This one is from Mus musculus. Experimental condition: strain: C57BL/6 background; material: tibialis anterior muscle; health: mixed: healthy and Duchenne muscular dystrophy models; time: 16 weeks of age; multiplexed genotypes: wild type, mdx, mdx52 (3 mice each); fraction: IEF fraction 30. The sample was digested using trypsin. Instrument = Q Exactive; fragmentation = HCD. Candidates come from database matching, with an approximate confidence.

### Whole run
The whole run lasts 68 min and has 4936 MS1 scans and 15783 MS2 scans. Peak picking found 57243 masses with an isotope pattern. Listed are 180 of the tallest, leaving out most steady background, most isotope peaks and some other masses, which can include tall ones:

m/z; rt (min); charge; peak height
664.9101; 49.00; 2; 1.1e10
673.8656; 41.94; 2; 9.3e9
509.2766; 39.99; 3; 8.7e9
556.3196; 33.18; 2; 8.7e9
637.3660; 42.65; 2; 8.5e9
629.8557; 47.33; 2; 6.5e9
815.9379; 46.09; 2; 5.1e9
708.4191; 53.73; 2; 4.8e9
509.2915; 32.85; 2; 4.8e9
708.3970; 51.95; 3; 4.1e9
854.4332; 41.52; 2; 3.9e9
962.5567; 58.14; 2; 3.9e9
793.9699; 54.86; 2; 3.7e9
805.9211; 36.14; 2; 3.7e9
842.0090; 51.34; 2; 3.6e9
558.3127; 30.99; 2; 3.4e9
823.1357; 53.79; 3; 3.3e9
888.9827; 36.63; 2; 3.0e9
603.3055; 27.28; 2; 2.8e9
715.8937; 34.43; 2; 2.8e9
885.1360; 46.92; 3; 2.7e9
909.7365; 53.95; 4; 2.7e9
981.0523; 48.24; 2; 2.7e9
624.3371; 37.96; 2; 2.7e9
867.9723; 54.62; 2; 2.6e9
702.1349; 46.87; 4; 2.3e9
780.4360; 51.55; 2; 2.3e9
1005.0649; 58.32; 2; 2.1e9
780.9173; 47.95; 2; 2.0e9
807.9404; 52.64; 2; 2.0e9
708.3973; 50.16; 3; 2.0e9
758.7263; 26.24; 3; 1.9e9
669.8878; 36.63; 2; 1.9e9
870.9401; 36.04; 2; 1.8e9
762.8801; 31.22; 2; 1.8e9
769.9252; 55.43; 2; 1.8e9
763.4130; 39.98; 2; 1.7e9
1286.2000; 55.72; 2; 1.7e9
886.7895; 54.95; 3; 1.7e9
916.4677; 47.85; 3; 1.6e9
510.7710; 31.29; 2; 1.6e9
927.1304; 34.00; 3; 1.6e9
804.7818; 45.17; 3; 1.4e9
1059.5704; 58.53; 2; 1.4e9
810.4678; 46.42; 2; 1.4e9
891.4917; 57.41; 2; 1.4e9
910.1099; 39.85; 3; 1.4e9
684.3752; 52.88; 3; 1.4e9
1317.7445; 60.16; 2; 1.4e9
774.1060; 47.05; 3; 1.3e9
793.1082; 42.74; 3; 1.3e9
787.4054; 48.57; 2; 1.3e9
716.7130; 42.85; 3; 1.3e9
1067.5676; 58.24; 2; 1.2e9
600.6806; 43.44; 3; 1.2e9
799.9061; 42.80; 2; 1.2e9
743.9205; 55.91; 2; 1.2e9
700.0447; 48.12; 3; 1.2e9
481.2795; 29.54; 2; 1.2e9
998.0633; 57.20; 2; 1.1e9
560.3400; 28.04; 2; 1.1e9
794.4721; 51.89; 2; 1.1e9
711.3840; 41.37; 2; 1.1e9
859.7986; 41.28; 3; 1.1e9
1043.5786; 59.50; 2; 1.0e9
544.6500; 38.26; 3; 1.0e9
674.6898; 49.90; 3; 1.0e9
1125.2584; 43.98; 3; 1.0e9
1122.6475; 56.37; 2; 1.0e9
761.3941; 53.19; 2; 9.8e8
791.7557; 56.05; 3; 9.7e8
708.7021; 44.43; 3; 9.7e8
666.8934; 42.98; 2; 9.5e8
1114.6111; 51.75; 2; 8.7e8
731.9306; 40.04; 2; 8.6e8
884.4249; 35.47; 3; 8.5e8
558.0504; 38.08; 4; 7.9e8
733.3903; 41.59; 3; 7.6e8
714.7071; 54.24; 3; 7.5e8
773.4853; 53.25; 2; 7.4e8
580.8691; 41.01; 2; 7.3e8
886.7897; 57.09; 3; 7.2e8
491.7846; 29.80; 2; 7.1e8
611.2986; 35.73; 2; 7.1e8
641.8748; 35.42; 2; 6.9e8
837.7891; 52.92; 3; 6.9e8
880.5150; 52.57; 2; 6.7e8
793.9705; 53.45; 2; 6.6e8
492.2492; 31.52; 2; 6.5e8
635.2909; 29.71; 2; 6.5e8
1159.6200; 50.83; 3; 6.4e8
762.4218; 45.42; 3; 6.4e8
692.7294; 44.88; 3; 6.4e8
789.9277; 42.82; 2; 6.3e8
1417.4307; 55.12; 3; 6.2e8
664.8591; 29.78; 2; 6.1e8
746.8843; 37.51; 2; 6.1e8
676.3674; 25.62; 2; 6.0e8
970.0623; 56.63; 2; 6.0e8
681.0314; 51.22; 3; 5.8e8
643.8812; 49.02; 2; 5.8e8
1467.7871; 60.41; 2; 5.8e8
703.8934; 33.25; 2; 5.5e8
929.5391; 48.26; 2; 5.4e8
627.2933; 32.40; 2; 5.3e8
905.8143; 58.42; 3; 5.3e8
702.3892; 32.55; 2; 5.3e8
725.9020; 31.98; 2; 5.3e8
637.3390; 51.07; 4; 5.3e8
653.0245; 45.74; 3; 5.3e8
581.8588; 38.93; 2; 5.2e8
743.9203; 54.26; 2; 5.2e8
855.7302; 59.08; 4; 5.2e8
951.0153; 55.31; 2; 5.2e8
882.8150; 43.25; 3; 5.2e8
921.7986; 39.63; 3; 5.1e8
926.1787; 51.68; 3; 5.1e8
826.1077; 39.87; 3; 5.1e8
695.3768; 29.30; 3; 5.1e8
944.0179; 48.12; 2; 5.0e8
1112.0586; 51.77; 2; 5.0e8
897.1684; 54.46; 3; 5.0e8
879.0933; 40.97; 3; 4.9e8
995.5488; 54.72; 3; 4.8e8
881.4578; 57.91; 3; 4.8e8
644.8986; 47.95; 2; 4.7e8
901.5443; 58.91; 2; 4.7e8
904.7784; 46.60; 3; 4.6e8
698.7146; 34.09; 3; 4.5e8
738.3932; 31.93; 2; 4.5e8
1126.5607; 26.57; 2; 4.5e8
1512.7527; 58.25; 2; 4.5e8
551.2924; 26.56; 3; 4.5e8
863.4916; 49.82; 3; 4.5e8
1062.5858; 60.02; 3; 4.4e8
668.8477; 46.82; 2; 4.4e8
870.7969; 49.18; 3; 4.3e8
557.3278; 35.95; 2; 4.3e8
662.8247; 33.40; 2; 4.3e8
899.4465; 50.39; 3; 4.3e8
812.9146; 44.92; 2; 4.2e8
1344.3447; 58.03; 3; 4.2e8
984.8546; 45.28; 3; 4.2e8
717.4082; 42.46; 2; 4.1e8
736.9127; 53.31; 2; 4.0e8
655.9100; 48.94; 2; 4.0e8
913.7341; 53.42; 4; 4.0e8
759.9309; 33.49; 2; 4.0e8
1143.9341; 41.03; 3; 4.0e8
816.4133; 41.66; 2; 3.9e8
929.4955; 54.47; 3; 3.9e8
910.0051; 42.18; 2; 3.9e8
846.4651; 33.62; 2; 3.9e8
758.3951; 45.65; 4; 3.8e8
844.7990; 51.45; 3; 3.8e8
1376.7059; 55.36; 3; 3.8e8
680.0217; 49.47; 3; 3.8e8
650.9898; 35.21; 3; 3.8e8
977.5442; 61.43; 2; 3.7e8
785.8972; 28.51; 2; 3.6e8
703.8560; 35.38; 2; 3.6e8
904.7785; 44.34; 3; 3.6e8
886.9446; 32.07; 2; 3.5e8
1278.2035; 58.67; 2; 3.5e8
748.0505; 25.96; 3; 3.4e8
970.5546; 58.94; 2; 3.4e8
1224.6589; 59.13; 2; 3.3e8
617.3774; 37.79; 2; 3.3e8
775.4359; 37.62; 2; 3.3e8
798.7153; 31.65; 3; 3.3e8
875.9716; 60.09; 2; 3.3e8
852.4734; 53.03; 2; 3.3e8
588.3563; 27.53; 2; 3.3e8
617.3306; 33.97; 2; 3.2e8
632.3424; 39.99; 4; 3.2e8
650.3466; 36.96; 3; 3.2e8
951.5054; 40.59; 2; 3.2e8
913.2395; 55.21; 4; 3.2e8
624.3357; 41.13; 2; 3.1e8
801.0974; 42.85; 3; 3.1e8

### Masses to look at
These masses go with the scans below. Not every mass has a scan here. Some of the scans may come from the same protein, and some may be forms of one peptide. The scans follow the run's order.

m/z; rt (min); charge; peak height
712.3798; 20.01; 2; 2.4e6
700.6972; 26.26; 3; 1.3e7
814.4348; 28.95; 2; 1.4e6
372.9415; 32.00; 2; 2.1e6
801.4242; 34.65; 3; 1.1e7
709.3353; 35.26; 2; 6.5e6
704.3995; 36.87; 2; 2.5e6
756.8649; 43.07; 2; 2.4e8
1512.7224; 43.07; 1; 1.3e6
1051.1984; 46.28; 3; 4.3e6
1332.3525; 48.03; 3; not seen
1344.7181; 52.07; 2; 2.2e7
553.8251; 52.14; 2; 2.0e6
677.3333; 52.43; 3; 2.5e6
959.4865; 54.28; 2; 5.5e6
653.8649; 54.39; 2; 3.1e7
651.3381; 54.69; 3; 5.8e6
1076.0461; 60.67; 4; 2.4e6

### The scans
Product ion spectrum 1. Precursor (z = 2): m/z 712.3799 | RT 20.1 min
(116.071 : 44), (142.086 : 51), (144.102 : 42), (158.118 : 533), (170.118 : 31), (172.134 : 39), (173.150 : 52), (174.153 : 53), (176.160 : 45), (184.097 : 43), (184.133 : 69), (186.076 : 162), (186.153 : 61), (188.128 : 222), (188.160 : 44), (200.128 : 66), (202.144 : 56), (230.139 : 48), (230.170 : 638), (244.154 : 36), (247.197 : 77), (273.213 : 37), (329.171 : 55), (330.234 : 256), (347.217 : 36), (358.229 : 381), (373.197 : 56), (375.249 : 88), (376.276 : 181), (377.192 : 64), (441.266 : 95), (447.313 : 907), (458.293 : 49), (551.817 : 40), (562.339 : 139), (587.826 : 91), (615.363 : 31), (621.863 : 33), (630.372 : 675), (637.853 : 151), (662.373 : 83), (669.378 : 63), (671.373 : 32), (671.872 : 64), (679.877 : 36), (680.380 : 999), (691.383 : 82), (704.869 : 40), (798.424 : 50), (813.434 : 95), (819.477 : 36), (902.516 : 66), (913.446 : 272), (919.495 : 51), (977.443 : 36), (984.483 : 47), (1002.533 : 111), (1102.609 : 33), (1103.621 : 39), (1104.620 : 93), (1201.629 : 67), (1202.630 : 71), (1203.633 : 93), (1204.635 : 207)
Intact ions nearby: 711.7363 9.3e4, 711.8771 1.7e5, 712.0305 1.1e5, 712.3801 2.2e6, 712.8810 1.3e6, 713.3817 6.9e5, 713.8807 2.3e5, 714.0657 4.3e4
Candidate peptides:
* [TMT6plex]-QM[Oxidation]K[Succinyl]EDAK[TMT6plex] [good]
Protein: Troponin C, skeletal muscle (Tnnc2, P20801)
Peaks accounted for:
* 376.276 = y1
* 447.313 = y2
* 562.339 = y3
* 691.383 = y4
* 919.495 = y5
* 358.229 = b1
* 977.443 = b5
* 1002.533 = y6-CH4SO
* 441.266 = b2-CH4SO
* 669.378 = b3-CH4SO
* 798.424 = b4-CH4SO
* 913.446 = b5-CH4SO
* 984.483 = b6-CH4SO
* 330.234 = a1
* 680.380 = prec-CH4SO++
* 230.170 = intact tag

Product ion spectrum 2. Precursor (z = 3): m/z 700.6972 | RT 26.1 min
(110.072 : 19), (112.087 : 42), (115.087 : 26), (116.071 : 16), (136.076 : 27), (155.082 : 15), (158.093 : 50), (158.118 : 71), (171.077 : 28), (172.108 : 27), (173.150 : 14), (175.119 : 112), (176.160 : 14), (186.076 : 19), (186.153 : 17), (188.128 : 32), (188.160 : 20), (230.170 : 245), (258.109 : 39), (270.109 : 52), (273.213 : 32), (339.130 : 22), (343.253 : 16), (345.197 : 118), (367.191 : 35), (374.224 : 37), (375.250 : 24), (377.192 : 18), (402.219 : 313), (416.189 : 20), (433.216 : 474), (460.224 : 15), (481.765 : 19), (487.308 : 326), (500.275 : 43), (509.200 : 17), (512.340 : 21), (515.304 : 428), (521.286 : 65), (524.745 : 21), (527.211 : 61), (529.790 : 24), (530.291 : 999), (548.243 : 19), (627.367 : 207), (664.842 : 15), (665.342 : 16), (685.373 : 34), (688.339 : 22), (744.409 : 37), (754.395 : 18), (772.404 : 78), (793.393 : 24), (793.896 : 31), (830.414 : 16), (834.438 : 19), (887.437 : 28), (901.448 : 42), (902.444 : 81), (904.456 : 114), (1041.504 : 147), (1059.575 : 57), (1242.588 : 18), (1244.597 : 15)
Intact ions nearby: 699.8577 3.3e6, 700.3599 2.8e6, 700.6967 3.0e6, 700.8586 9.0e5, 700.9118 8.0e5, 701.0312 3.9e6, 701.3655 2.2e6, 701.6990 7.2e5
Candidate peptides:
* [TMT6plex]-DGIP[Oxidation]GSPGDPGK[TMT6plex]DGGSGR [fair]
Protein: Collagen alpha-3(VI) chain (Col6a3, E9PWQ3), if the peptide is right
Peaks accounted for:
* 175.119 = y1
* 433.216 = y5
* 548.243 = y6
* 481.765 = y8++
* 1059.575 = y9
* 530.291 = y9++
* 664.842 = y12++
* 793.393 = y15++
* 345.197 = b1
* 402.219 = b2
* 515.304 = b3
* 685.373 = b5
* 772.404 = b6
* 1041.504 = b9
* 834.438 = b13++
* 158.093 = y1-NH3
* 416.189 = y5-NH3
* 521.286 = y9-H2O++
* 754.395 = b6-H2O
* 374.224 = a2
* 487.308 = a3
* 744.409 = a6
* 155.082 = PG internal
* 171.077 = P[Oxidation]G internal
* 258.109 = P[Oxidation]GS internal
* 270.109 = PGD internal
* 512.340 = PGK[TMT6plex] internal
* 527.211 = P[Oxidation]GSPGD internal
* 627.367 = DPGK[TMT6plex] internal
* 112.087 = R-NH3 immonium
* 230.170 = intact tag
* 665.342 = y12++ isotope
* 793.896 = y15++ isotope

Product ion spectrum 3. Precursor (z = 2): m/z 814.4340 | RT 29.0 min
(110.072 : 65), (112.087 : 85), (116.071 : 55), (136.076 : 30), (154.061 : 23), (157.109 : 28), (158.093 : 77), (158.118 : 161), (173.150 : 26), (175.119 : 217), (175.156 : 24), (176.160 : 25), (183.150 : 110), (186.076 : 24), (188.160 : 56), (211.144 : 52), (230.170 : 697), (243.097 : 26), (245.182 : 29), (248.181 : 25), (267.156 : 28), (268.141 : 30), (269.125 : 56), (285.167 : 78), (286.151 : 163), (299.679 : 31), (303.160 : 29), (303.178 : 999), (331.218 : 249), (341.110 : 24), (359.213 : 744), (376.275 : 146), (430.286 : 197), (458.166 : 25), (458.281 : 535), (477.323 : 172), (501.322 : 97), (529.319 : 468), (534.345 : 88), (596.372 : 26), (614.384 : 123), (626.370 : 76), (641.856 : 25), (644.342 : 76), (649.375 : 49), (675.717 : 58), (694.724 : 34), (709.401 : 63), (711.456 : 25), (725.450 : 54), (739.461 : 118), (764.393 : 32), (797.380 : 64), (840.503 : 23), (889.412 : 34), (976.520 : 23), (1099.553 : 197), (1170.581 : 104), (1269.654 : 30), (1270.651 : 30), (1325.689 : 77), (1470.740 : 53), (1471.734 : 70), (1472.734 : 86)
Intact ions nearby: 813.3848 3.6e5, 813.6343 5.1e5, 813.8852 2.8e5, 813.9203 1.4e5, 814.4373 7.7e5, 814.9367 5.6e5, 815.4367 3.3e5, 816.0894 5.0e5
Candidate peptides:
* [TMT6plex]-EVAPITQGQGDQR [firm]
Protein: Plexin-A1 (Plxna1, P70206)
Peaks accounted for:
* 175.119 = y1
* 303.178 = y2
* 889.412 = y8
* 1099.553 = y10
* 1170.581 = y11
* 1269.654 = y12
* 359.213 = b1
* 458.281 = b2
* 529.319 = b3
* 626.370 = b4
* 739.461 = b5
* 840.503 = b6
* 1325.689 = b11
* 157.109 = y1-H2O
* 158.093 = y1-NH3
* 285.167 = y2-H2O
* 286.151 = y2-NH3
* 331.218 = a1
* 430.286 = a2
* 501.322 = a3
* 711.456 = a5
* 183.150 = PI-CO internal
* 211.144 = PI internal
* 112.087 = R-NH3 immonium
* 230.170 = intact tag
* 1270.651 = y12 isotope

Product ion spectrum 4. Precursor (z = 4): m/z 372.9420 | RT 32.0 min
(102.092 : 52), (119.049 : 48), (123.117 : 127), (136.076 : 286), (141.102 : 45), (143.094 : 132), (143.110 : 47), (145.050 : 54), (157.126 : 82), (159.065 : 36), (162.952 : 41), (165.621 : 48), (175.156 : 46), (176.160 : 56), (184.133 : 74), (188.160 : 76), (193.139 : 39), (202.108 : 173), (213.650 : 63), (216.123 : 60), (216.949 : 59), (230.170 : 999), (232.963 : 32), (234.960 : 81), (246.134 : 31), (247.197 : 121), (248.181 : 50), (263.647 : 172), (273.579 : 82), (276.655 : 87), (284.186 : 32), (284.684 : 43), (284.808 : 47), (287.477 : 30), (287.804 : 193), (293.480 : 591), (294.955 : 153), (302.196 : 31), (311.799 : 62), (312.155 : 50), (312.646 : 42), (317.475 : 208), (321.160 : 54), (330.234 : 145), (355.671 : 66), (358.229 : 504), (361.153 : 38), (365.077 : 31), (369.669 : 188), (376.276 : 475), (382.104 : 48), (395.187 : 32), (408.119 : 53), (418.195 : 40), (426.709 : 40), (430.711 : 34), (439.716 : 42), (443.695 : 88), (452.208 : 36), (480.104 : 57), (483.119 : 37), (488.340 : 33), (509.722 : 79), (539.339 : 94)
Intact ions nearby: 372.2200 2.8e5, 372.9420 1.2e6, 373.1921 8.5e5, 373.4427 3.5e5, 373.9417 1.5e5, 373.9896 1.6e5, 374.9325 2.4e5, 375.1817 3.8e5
Candidate peptides:
* [TMT6plex]-QIDNPDYK[TMT6plex] with a calcium ion in place of two protons (+37.947 Da) (unlocalised) [good]
Protein: Calreticulin (Calr, P14211)
Peaks accounted for:
* 376.276 = y1
* 539.339 = y2
* 395.187 = y4++
* 452.208 = y5++
* 509.722 = y6++
* 358.229 = b1
* 443.695 = y5-NH3++
* 330.234 = a1
* 365.077 = NPD[Cation:Ca] internal
* 480.104 = DNPD[Cation:Ca] internal
* 136.076 = Y immonium
* 230.170 = intact tag

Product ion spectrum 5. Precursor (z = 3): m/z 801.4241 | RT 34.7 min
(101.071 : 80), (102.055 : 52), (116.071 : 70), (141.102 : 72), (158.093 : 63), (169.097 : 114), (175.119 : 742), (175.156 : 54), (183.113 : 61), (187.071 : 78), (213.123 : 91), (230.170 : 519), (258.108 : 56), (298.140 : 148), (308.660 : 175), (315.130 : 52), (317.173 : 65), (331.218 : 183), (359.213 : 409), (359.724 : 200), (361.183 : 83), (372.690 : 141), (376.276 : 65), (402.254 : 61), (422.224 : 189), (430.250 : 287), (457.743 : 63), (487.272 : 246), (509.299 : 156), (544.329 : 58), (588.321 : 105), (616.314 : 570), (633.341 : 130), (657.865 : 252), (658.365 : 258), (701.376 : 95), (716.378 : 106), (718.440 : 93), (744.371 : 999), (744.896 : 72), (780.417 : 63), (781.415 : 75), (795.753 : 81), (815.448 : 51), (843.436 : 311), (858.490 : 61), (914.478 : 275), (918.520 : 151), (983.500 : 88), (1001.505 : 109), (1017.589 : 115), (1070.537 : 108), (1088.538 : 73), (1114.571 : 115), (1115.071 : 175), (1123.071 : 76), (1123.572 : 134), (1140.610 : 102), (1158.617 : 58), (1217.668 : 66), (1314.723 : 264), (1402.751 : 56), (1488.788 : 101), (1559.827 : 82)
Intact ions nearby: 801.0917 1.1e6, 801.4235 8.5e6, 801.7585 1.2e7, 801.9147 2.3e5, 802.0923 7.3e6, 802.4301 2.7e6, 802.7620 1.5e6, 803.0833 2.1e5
Candidate peptides:
* [TMT6plex]-EAGEQVASSPAEVAEK[TMT6plex]ADR [firm]
Protein: 3-hydroxyisobutyrate dehydrogenase, mitochondrial (Hibadh, Q99L13)
Peaks accounted for:
* 175.119 = y1
* 361.183 = y3
* 718.440 = y4
* 359.724 = y4++
* 918.520 = y6
* 1017.589 = y7
* 509.299 = y7++
* 1217.668 = y9
* 1314.723 = y10
* 657.865 = y10++
* 701.376 = y11++
* 1488.788 = y12
* 744.896 = y12++
* 1559.827 = y13
* 780.417 = y13++
* 359.213 = b1
* 430.250 = b2
* 487.272 = b3
* 616.314 = b4
* 744.371 = b5
* 843.436 = b6
* 914.478 = b7
* 1001.505 = b8
* 1088.538 = b9
* 1114.571 = b18++
* 158.093 = y1-NH3
* 983.500 = b8-H2O
* 1070.537 = b9-H2O
* 331.218 = a1
* 402.254 = a2
* 588.321 = a4
* 716.378 = a5
* 815.448 = a6
* 795.753 = prec-NH3+++
* 141.102 = PA-CO internal
* 169.097 = PA internal
* 187.071 = GE internal
* 258.108 = EQ internal
* 298.140 = PAE internal
* 315.130 = GEQ internal
* 544.329 = K[TMT6plex]AD internal
* 101.071 = Q immonium
* 102.055 = E immonium
* 230.170 = intact tag
* 658.365 = y10++ isotope
* 1115.071 = b18++ isotope

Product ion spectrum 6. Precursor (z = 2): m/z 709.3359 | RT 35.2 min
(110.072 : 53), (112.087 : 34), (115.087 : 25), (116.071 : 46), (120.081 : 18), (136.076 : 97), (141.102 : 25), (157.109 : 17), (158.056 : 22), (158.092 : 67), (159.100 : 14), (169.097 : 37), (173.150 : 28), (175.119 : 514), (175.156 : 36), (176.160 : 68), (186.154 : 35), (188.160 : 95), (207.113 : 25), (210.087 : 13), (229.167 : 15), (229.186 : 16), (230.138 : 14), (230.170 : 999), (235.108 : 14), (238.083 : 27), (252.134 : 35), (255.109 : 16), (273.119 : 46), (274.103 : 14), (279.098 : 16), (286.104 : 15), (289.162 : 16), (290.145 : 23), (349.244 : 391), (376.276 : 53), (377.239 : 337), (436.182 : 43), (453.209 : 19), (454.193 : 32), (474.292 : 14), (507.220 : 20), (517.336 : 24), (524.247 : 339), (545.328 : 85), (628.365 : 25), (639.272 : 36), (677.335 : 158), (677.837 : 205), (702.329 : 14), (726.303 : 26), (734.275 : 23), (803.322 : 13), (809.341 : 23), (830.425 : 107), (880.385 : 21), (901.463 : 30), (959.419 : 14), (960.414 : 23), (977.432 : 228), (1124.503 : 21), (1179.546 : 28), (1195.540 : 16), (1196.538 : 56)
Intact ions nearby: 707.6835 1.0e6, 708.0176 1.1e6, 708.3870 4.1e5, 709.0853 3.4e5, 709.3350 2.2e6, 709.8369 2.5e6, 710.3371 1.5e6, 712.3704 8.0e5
Candidate peptides:
* [TMT6plex]-FPAM[Oxidation]SDAYDR [firm]
Protein: Purine nucleoside phosphorylase (Pnp, P23492)
Peaks accounted for:
* 175.119 = y1
* 290.145 = y2
* 453.209 = y3
* 524.247 = y4
* 639.272 = y5
* 726.303 = y6
* 377.239 = b1
* 474.292 = b2
* 545.328 = b3
* 157.109 = y1-H2O
* 158.092 = y1-NH3
* 273.119 = y2-NH3
* 436.182 = y3-NH3
* 507.220 = y4-NH3
* 809.341 = y7-CH4SO
* 880.385 = y8-CH4SO
* 977.432 = y9-CH4SO
* 628.365 = b4-CH4SO
* 830.425 = b6-CH4SO
* 901.463 = b7-CH4SO
* 1179.546 = b9-CH4SO
* 349.244 = a1
* 517.336 = a3
* 677.335 = prec-CH4SO++
* 141.102 = PA-CO internal
* 169.097 = PA internal
* 207.113 = AY-CO internal
* 235.108 = AY internal
* 274.103 = SDA internal
* 279.098 = YD internal
* 112.087 = R-NH3 immonium
* 120.081 = F immonium
* 136.076 = Y immonium
* 230.170 = intact tag
* 677.837 = prec-CH4SO++ isotope

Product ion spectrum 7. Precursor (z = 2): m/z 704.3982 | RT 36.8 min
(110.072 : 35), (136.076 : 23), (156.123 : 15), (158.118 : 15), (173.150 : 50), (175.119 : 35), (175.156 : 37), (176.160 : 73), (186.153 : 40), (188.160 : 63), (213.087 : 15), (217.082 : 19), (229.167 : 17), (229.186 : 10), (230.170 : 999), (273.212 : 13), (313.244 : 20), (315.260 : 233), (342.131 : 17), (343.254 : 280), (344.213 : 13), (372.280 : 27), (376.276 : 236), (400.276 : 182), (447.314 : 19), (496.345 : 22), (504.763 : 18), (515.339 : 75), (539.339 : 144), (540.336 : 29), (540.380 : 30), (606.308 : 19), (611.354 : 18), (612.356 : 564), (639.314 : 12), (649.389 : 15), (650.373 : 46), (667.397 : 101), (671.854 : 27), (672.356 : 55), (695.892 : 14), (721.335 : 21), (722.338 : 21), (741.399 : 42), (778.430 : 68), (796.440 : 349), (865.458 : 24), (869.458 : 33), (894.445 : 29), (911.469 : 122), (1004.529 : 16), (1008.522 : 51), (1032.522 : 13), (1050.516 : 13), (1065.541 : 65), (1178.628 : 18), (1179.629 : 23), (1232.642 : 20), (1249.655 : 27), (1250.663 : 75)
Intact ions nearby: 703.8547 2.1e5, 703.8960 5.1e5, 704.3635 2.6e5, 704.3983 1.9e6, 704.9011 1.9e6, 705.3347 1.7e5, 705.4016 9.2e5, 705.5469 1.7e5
Candidate peptides:
* [TMT6plex]-LGPN[Deamidated]EQYK[TMT6plex] [firm]
Protein: Cytochrome c oxidase subunit NDUFA4 (Ndufa4, Q62425)
Peaks accounted for:
* 376.276 = y1
* 539.339 = y2
* 667.397 = y3
* 796.440 = y4
* 911.469 = y5
* 1008.522 = y6
* 504.763 = y6++
* 1065.541 = y7
* 343.254 = b1
* 400.276 = b2
* 612.356 = b4
* 741.399 = b5
* 869.458 = b6
* 1032.522 = b7
* 649.389 = y3-H2O
* 650.373 = y3-NH3
* 778.430 = y4-H2O
* 894.445 = y5-NH3
* 315.260 = a1
* 372.280 = a2
* 1004.529 = a7
* 695.892 = prec-NH3++
* 213.087 = PN[Deamidated] internal
* 342.131 = PN[Deamidated]E internal
* 136.076 = Y immonium
* 230.170 = intact tag

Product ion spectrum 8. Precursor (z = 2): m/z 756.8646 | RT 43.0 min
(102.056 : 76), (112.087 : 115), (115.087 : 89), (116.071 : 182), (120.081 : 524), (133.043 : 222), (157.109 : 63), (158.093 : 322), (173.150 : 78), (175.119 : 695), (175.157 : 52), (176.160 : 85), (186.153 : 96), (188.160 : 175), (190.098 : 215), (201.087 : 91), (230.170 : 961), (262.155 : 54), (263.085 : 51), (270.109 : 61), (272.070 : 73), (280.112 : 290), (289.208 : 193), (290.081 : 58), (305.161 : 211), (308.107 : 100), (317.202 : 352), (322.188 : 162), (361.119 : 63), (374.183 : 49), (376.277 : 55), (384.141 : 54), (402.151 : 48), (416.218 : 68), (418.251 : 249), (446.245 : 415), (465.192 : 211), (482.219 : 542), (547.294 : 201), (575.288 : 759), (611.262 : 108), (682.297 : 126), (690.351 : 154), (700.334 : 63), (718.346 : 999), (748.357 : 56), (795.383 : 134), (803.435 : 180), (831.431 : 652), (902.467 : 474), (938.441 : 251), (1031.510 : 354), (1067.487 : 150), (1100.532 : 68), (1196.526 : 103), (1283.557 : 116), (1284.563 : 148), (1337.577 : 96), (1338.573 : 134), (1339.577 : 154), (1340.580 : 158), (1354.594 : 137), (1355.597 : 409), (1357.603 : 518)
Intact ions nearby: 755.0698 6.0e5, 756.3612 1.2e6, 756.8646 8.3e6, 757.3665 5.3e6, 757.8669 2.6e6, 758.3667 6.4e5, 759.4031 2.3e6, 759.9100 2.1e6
Candidate peptides:
* [TMT6plex]-SEEE[Methyl]LAEC[Carbamidomethyl]FR [good]
Protein: Troponin C, skeletal muscle (Tnnc2, P20801)
Peaks accounted for:
* 175.119 = y1
* 322.188 = y2
* 482.219 = y3
* 611.262 = y4
* 682.297 = y5
* 795.383 = y6
* 938.441 = y7
* 1067.487 = y8
* 1196.526 = y9
* 317.202 = b1
* 446.245 = b2
* 575.288 = b3
* 718.346 = b4
* 831.431 = b5
* 902.467 = b6
* 1031.510 = b7
* 157.109 = y1-H2O
* 158.093 = y1-NH3
* 305.161 = y2-NH3
* 465.192 = y3-NH3
* 700.334 = b4-H2O
* 289.208 = a1
* 418.251 = a2
* 547.294 = a3
* 690.351 = a4
* 803.435 = a5
* 748.357 = prec-NH3++
* 201.087 = AE internal
* 272.070 = EC[Carbamidomethyl]-H2O internal
* 280.112 = C[Carbamidomethyl]F-CO internal
* 290.081 = EC[Carbamidomethyl] internal
* 308.107 = C[Carbamidomethyl]F internal
* 361.119 = AEC[Carbamidomethyl] internal
* 384.141 = EEE[Methyl]-H2O internal
* 402.151 = EEE[Methyl] internal
* 102.056 = E immonium
* 112.087 = R-NH3 immonium
* 120.081 = F immonium
* 133.043 = C(cam) immonium
* 230.170 = intact tag

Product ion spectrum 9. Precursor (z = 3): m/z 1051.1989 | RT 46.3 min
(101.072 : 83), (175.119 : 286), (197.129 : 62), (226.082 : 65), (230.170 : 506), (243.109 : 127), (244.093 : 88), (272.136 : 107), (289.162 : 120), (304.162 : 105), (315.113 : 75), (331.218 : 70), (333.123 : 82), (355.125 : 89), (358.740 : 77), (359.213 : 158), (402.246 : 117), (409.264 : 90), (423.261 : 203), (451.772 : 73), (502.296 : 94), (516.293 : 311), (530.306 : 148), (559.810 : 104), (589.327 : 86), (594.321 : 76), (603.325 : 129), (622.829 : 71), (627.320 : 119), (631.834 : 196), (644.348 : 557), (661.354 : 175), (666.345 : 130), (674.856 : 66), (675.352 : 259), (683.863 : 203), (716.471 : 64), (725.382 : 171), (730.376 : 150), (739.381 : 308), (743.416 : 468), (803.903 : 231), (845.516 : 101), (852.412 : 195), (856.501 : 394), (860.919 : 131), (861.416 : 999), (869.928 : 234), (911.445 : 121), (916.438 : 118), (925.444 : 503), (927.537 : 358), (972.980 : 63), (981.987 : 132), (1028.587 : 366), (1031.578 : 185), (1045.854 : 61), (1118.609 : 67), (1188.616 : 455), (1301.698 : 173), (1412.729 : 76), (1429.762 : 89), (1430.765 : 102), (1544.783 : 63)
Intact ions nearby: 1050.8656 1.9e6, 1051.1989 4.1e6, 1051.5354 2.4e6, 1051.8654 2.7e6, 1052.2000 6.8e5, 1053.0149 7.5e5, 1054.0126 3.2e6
Candidate peptides:
* [TMT6plex]-EK[TMT6plex]EGESSGSQEDQLC[Carbamidomethyl]TALVNQLNR with an M+1 precursor [firm]
Protein: E3 ubiquitin-protein ligase UBR4 (Ubr4, A2AN08)
Peaks accounted for:
* 175.119 = y1
* 289.162 = y2
* 402.246 = y3
* 530.306 = y4
* 644.348 = y5
* 743.416 = y6
* 856.501 = y7
* 927.537 = y8
* 1028.587 = y9
* 1188.616 = y10
* 1301.698 = y11
* 1429.762 = y12
* 1544.783 = y13
* 359.213 = b1
* 716.471 = b2
* 358.740 = b2++
* 845.516 = b3
* 423.261 = b3++
* 451.772 = b4++
* 1031.578 = b5
* 516.293 = b5++
* 1118.609 = b6
* 559.810 = b6++
* 603.325 = b7++
* 631.834 = b8++
* 675.352 = b9++
* 739.381 = b10++
* 803.903 = b11++
* 861.416 = b12++
* 925.444 = b13++
* 981.987 = b14++
* 272.136 = y2-NH3
* 627.320 = y5-NH3
* 1412.729 = y12-NH3
* 594.321 = b7-H2O++
* 622.829 = b8-H2O++
* 666.345 = b9-H2O++
* 730.376 = b10-H2O++
* 852.412 = b12-H2O++
* 916.438 = b13-H2O++
* 972.980 = b14-H2O++
* 331.218 = a1
* 243.109 = NQ internal
* 244.093 = DQ internal
* 315.113 = C[Carbamidomethyl]TA-H2O internal
* 333.123 = C[Carbamidomethyl]TA internal
* 101.072 = Q immonium
* 230.170 = intact tag
* 1430.765 = y12 isotope

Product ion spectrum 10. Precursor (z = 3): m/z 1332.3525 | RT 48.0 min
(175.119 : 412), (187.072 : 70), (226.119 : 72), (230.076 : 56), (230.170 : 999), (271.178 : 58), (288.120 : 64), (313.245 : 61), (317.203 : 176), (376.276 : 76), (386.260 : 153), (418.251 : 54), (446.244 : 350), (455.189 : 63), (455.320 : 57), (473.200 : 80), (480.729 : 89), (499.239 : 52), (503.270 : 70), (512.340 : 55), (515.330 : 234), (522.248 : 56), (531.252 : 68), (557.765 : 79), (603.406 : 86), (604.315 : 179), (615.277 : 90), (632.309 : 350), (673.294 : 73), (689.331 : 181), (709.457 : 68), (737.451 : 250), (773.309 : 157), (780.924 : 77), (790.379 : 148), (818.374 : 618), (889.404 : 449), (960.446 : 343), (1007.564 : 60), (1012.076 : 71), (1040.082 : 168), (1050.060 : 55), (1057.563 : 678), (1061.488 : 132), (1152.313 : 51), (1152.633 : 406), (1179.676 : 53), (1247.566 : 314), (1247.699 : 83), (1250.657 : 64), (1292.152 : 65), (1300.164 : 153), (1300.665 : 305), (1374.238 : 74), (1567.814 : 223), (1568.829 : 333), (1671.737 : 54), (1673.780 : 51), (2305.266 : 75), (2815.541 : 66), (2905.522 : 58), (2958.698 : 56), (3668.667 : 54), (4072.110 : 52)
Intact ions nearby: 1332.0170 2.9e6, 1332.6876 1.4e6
Candidate peptides:
* [TMT6plex]-SEGEGEAATADGGAASVPGAGPK[TMT6plex]PWQVPASASEVQIR with an M+2 precursor [good]
Protein: BRISC and BRCA1-A complex member 1 (Babam1, Q3UI43)
Peaks accounted for:
* 175.119 = y1
* 515.330 = y4
* 1057.563 = y10
* 1567.814 = y14
* 1040.082 = y17++
* 1152.633 = y20++
* 317.203 = b1
* 446.244 = b2
* 503.270 = b3
* 632.309 = b4
* 689.331 = b5
* 818.374 = b6
* 889.404 = b7
* 960.446 = b8
* 1061.488 = b9
* 1247.566 = b11
* 271.178 = y2-NH3
* 418.251 = a2
* 604.315 = a4
* 790.379 = a6
* 187.072 = EG internal
* 226.119 = PGA internal
* 230.076 = DGG internal
* 288.120 = TAD internal
* 455.320 = PK[TMT6plex] internal
* 512.340 = GPK[TMT6plex] internal
* 737.451 = PGAGPK[TMT6plex] internal
* 230.170 = intact tag
* 1568.829 = y14 isotope

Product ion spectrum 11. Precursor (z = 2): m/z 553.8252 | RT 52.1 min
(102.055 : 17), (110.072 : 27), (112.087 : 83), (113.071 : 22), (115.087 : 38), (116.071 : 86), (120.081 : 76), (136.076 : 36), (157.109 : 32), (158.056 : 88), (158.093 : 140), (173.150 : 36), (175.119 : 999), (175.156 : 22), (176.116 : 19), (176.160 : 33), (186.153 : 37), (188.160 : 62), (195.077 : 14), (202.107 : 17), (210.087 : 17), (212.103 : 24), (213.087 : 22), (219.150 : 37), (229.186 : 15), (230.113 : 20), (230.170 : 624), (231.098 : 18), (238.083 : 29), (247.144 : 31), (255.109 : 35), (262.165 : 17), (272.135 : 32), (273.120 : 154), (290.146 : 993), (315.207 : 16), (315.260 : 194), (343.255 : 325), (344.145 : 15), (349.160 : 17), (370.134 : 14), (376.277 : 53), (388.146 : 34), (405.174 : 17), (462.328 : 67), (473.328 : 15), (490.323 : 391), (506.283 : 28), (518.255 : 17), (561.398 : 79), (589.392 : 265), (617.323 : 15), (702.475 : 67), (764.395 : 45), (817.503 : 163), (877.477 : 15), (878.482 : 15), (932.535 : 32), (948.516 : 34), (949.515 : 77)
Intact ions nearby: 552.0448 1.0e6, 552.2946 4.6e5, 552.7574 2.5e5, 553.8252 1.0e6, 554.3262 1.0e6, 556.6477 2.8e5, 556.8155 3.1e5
Candidate peptides:
* [TMT6plex]-LFVLDDR [firm]
Protein: Alpha-tubulin N-acetyltransferase 1 (Atat1, Q8K341)
Peaks accounted for:
* 175.119 = y1
* 290.146 = y2
* 405.174 = y3
* 518.255 = y4
* 617.323 = y5
* 764.395 = y6
* 343.255 = b1
* 490.323 = b2
* 589.392 = b3
* 702.475 = b4
* 817.503 = b5
* 932.535 = b6
* 157.109 = y1-H2O
* 158.093 = y1-NH3
* 272.135 = y2-H2O
* 273.120 = y2-NH3
* 388.146 = y3-NH3
* 315.260 = a1
* 462.328 = a2
* 561.398 = a3
* 219.150 = FV-CO internal
* 247.144 = FV internal
* 344.145 = LDD internal
* 112.087 = R-NH3 immonium
* 120.081 = F immonium
* 230.170 = intact tag

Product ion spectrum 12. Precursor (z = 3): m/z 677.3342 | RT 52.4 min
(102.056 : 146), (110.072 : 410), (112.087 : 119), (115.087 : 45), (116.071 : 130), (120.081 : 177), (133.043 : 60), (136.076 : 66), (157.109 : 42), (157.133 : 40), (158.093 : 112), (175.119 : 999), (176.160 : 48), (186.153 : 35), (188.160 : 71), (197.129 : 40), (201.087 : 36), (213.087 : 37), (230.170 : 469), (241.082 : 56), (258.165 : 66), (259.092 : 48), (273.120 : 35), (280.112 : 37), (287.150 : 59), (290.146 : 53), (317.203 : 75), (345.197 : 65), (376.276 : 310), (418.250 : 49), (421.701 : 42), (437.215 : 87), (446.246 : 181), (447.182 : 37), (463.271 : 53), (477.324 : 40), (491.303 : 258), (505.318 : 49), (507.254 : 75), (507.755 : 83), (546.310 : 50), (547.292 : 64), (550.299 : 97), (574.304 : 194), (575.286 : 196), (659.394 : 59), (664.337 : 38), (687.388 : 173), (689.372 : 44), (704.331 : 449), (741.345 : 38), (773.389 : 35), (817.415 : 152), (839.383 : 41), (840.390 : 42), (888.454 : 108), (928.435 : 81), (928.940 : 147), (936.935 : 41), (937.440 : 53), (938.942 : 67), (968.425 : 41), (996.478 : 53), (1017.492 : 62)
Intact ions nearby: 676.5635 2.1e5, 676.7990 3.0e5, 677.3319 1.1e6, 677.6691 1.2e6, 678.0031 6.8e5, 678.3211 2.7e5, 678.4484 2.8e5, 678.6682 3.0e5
Relative to scan 8, this peptide measures about 517.27 Da heavier. Shared peaks include scan 8's b1, b2, b3 and y1.
Candidate peptides:
* [TMT6plex]-SEEELAEC[Carbamidomethyl]FRIFDR [firm]
Protein: Troponin C, skeletal muscle (Tnnc2, P20801)
Peaks accounted for:
* 175.119 = y1
* 290.146 = y2
* 437.215 = y3
* 550.299 = y4
* 507.254 = y7++
* 317.203 = b1
* 446.246 = b2
* 575.286 = b3
* 704.331 = b4
* 817.415 = b5
* 888.454 = b6
* 1017.492 = b7
* 928.435 = b13++
* 157.109 = y1-H2O
* 158.093 = y1-NH3
* 273.120 = y2-NH3
* 689.372 = y5-NH3
* 996.478 = y7-NH3
* 418.250 = a2
* 547.292 = a3
* 201.087 = AE internal
* 241.082 = EE-H2O internal
* 259.092 = EE internal
* 102.056 = E immonium
* 112.087 = R-NH3 immonium
* 120.081 = F immonium
* 133.043 = C(cam) immonium
* 230.170 = intact tag
* 507.755 = y7++ isotope
* 928.940 = b13++ isotope

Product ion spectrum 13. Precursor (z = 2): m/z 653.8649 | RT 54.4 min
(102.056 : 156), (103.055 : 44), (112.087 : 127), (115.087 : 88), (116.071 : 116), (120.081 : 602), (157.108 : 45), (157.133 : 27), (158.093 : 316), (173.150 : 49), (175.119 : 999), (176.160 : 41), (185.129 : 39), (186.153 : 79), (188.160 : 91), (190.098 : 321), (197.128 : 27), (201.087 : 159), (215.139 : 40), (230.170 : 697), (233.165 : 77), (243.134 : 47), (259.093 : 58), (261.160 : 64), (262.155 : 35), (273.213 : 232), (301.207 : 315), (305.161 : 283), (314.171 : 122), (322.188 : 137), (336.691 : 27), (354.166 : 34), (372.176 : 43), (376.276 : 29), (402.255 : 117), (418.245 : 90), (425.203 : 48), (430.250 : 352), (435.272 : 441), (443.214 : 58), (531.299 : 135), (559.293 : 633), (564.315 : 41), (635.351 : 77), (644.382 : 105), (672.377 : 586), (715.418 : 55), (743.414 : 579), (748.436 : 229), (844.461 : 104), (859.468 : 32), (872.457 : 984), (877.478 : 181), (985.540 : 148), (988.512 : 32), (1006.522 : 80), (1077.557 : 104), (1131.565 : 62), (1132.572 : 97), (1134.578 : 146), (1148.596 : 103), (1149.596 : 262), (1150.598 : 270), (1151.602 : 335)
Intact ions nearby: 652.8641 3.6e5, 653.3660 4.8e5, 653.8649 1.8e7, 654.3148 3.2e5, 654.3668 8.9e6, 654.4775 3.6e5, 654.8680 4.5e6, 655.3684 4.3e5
Candidate peptides:
* [TMT6plex]-AEELAEIFR [firm]
Protein: Troponin C, skeletal muscle (Tnnc2, P20801)
Peaks accounted for:
* 175.119 = y1
* 322.188 = y2
* 435.272 = y3
* 564.315 = y4
* 635.351 = y5
* 748.436 = y6
* 877.478 = y7
* 1006.522 = y8
* 301.207 = b1
* 430.250 = b2
* 559.293 = b3
* 672.377 = b4
* 743.414 = b5
* 872.457 = b6
* 985.540 = b7
* 157.108 = y1-H2O
* 158.093 = y1-NH3
* 305.161 = y2-NH3
* 418.245 = y3-NH3
* 859.468 = y7-H2O
* 988.512 = y8-H2O
* 273.213 = a1
* 402.255 = a2
* 531.299 = a3
* 644.382 = a4
* 715.418 = a5
* 844.461 = a6
* 157.133 = LA-CO internal
* 185.129 = LA internal
* 201.087 = AE internal
* 215.139 = EL-CO internal
* 233.165 = IF-CO internal
* 243.134 = EL internal
* 259.093 = EE internal
* 261.160 = IF internal
* 314.171 = ELA internal
* 354.166 = EEL-H2O internal
* 372.176 = EEL internal
* 443.214 = EELA internal
* 102.056 = E immonium
* 112.087 = R-NH3 immonium
* 120.081 = F immonium
* 230.170 = intact tag

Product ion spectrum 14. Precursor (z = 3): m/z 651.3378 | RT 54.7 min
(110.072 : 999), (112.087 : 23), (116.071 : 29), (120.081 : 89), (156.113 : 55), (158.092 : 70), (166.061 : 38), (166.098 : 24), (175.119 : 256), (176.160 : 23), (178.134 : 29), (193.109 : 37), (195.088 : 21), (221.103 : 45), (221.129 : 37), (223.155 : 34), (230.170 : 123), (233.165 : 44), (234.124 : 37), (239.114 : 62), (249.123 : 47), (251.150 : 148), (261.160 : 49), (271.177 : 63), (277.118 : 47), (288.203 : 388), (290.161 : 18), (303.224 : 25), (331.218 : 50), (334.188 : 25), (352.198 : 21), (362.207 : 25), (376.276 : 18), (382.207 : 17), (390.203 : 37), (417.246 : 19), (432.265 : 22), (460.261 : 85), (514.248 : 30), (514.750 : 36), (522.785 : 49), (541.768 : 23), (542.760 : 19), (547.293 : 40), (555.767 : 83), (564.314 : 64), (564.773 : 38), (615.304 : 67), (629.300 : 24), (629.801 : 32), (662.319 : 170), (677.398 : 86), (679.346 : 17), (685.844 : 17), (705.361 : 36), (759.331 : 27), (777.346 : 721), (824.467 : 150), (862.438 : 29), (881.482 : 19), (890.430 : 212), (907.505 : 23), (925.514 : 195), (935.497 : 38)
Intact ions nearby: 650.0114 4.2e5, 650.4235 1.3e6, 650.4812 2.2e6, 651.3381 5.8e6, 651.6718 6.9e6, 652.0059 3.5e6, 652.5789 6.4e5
Candidate peptides:
* [TMT6plex]-TESDDLHTFLFEIR [firm]
Protein: Nuclear pore complex protein Nup214 (Nup214, Q80U93)
Peaks accounted for:
* 175.119 = y1
* 288.203 = y2
* 417.246 = y3
* 564.314 = y4
* 677.398 = y5
* 824.467 = y6
* 925.514 = y7
* 331.218 = b1
* 460.261 = b2
* 547.293 = b3
* 662.319 = b4
* 777.346 = b5
* 890.430 = b6
* 514.248 = b7++
* 564.773 = b8++
* 158.092 = y1-NH3
* 271.177 = y2-NH3
* 907.505 = y7-H2O
* 522.785 = y8-H2O++
* 759.331 = b5-H2O
* 555.767 = b8-H2O++
* 629.300 = b9-H2O++
* 685.844 = b10-H2O++
* 303.224 = a1
* 432.265 = a2
* 862.438 = a6
* 221.103 = HT-H2O internal
* 221.129 = TF-CO internal
* 223.155 = LH-CO internal
* 233.165 = FL-CO internal
* 239.114 = HT internal
* 249.123 = TF internal
* 251.150 = LH internal
* 261.160 = FL internal
* 277.118 = FE internal
* 334.188 = LHT-H2O internal
* 352.198 = LHT internal
* 362.207 = TFL internal
* 390.203 = LFE internal
* 110.072 = H immonium
* 112.087 = R-NH3 immonium
* 120.081 = F immonium
* 230.170 = intact tag
* 514.750 = b7++ isotope
* 629.801 = b9-H2O++ isotope

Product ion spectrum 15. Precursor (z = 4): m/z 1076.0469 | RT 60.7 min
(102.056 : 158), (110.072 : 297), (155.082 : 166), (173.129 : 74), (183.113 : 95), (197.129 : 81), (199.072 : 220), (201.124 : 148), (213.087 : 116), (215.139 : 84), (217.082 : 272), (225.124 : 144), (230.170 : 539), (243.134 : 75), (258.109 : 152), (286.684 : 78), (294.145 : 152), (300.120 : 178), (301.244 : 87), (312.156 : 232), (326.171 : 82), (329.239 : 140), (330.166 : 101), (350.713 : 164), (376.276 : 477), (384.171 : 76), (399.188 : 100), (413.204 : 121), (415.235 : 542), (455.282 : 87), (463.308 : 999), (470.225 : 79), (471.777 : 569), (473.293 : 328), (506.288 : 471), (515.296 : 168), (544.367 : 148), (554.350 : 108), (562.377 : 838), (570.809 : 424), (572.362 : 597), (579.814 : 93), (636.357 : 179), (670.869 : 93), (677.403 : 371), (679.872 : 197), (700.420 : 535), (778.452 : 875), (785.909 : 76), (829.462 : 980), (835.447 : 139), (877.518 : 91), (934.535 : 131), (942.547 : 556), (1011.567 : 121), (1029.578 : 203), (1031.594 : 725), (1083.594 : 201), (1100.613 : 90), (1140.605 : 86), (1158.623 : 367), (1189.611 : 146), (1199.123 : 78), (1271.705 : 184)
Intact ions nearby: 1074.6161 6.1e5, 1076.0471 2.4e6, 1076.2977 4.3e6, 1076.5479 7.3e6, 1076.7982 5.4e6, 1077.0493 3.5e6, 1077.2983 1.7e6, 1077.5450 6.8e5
Candidate peptides: unidentified

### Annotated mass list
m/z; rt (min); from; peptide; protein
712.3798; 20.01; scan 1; [TMT6plex]-QM[Oxidation]K[Succinyl]EDAK[TMT6plex]; Tnnc2
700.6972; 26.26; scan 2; [TMT6plex]-DGIP[Oxidation]GSPGDPGK[TMT6plex]DGGSGR (uncertain); Col6a3, if the peptide is right
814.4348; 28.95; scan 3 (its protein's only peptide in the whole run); [TMT6plex]-EVAPITQGQGDQR; Plxna1 (rests on one peptide)
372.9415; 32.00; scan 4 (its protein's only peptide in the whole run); [TMT6plex]-QIDNPDYK[TMT6plex] + a calcium ion in place of two protons (+37.947 Da) (site open); Calr (rests on one peptide)
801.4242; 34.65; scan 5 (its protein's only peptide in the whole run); [TMT6plex]-EAGEQVASSPAEVAEK[TMT6plex]ADR; Hibadh (rests on one peptide)
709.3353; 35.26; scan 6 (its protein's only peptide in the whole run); [TMT6plex]-FPAM[Oxidation]SDAYDR; Pnp (rests on one peptide)
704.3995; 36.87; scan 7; [TMT6plex]-LGPN[Deamidated]EQYK[TMT6plex]; Ndufa4
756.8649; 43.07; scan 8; [TMT6plex]-SEEE[Methyl]LAEC[Carbamidomethyl]FR; Tnnc2
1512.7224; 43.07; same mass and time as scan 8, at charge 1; [TMT6plex]-SEEE[Methyl]LAEC[Carbamidomethyl]FR; Tnnc2
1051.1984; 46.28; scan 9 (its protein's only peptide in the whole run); [TMT6plex]-EK[TMT6plex]EGESSGSQEDQLC[Carbamidomethyl]TALVNQLNR with an M+1 precursor; Ubr4 (rests on one peptide)
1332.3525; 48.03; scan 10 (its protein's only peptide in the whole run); [TMT6plex]-SEGEGEAATADGGAASVPGAGPK[TMT6plex]PWQVPASASEVQIR with an M+2 precursor; Babam1 (rests on one peptide)
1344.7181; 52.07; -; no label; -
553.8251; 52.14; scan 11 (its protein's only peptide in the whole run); [TMT6plex]-LFVLDDR; Atat1 (rests on one peptide)
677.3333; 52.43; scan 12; [TMT6plex]-SEEELAEC[Carbamidomethyl]FRIFDR; Tnnc2
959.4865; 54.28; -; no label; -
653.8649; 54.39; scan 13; [TMT6plex]-AEELAEIFR; Tnnc2
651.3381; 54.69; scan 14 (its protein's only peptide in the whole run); [TMT6plex]-TESDDLHTFLFEIR; Nup214 (rests on one peptide)
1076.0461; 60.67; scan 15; no label; -

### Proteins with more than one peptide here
- Scans 1, 8, 12 and 13: 4 peptides of Troponin C, skeletal muscle (Tnnc2, P20801). These scans cover residues 83-89, 92-105 and 113-121 of its 160 residues.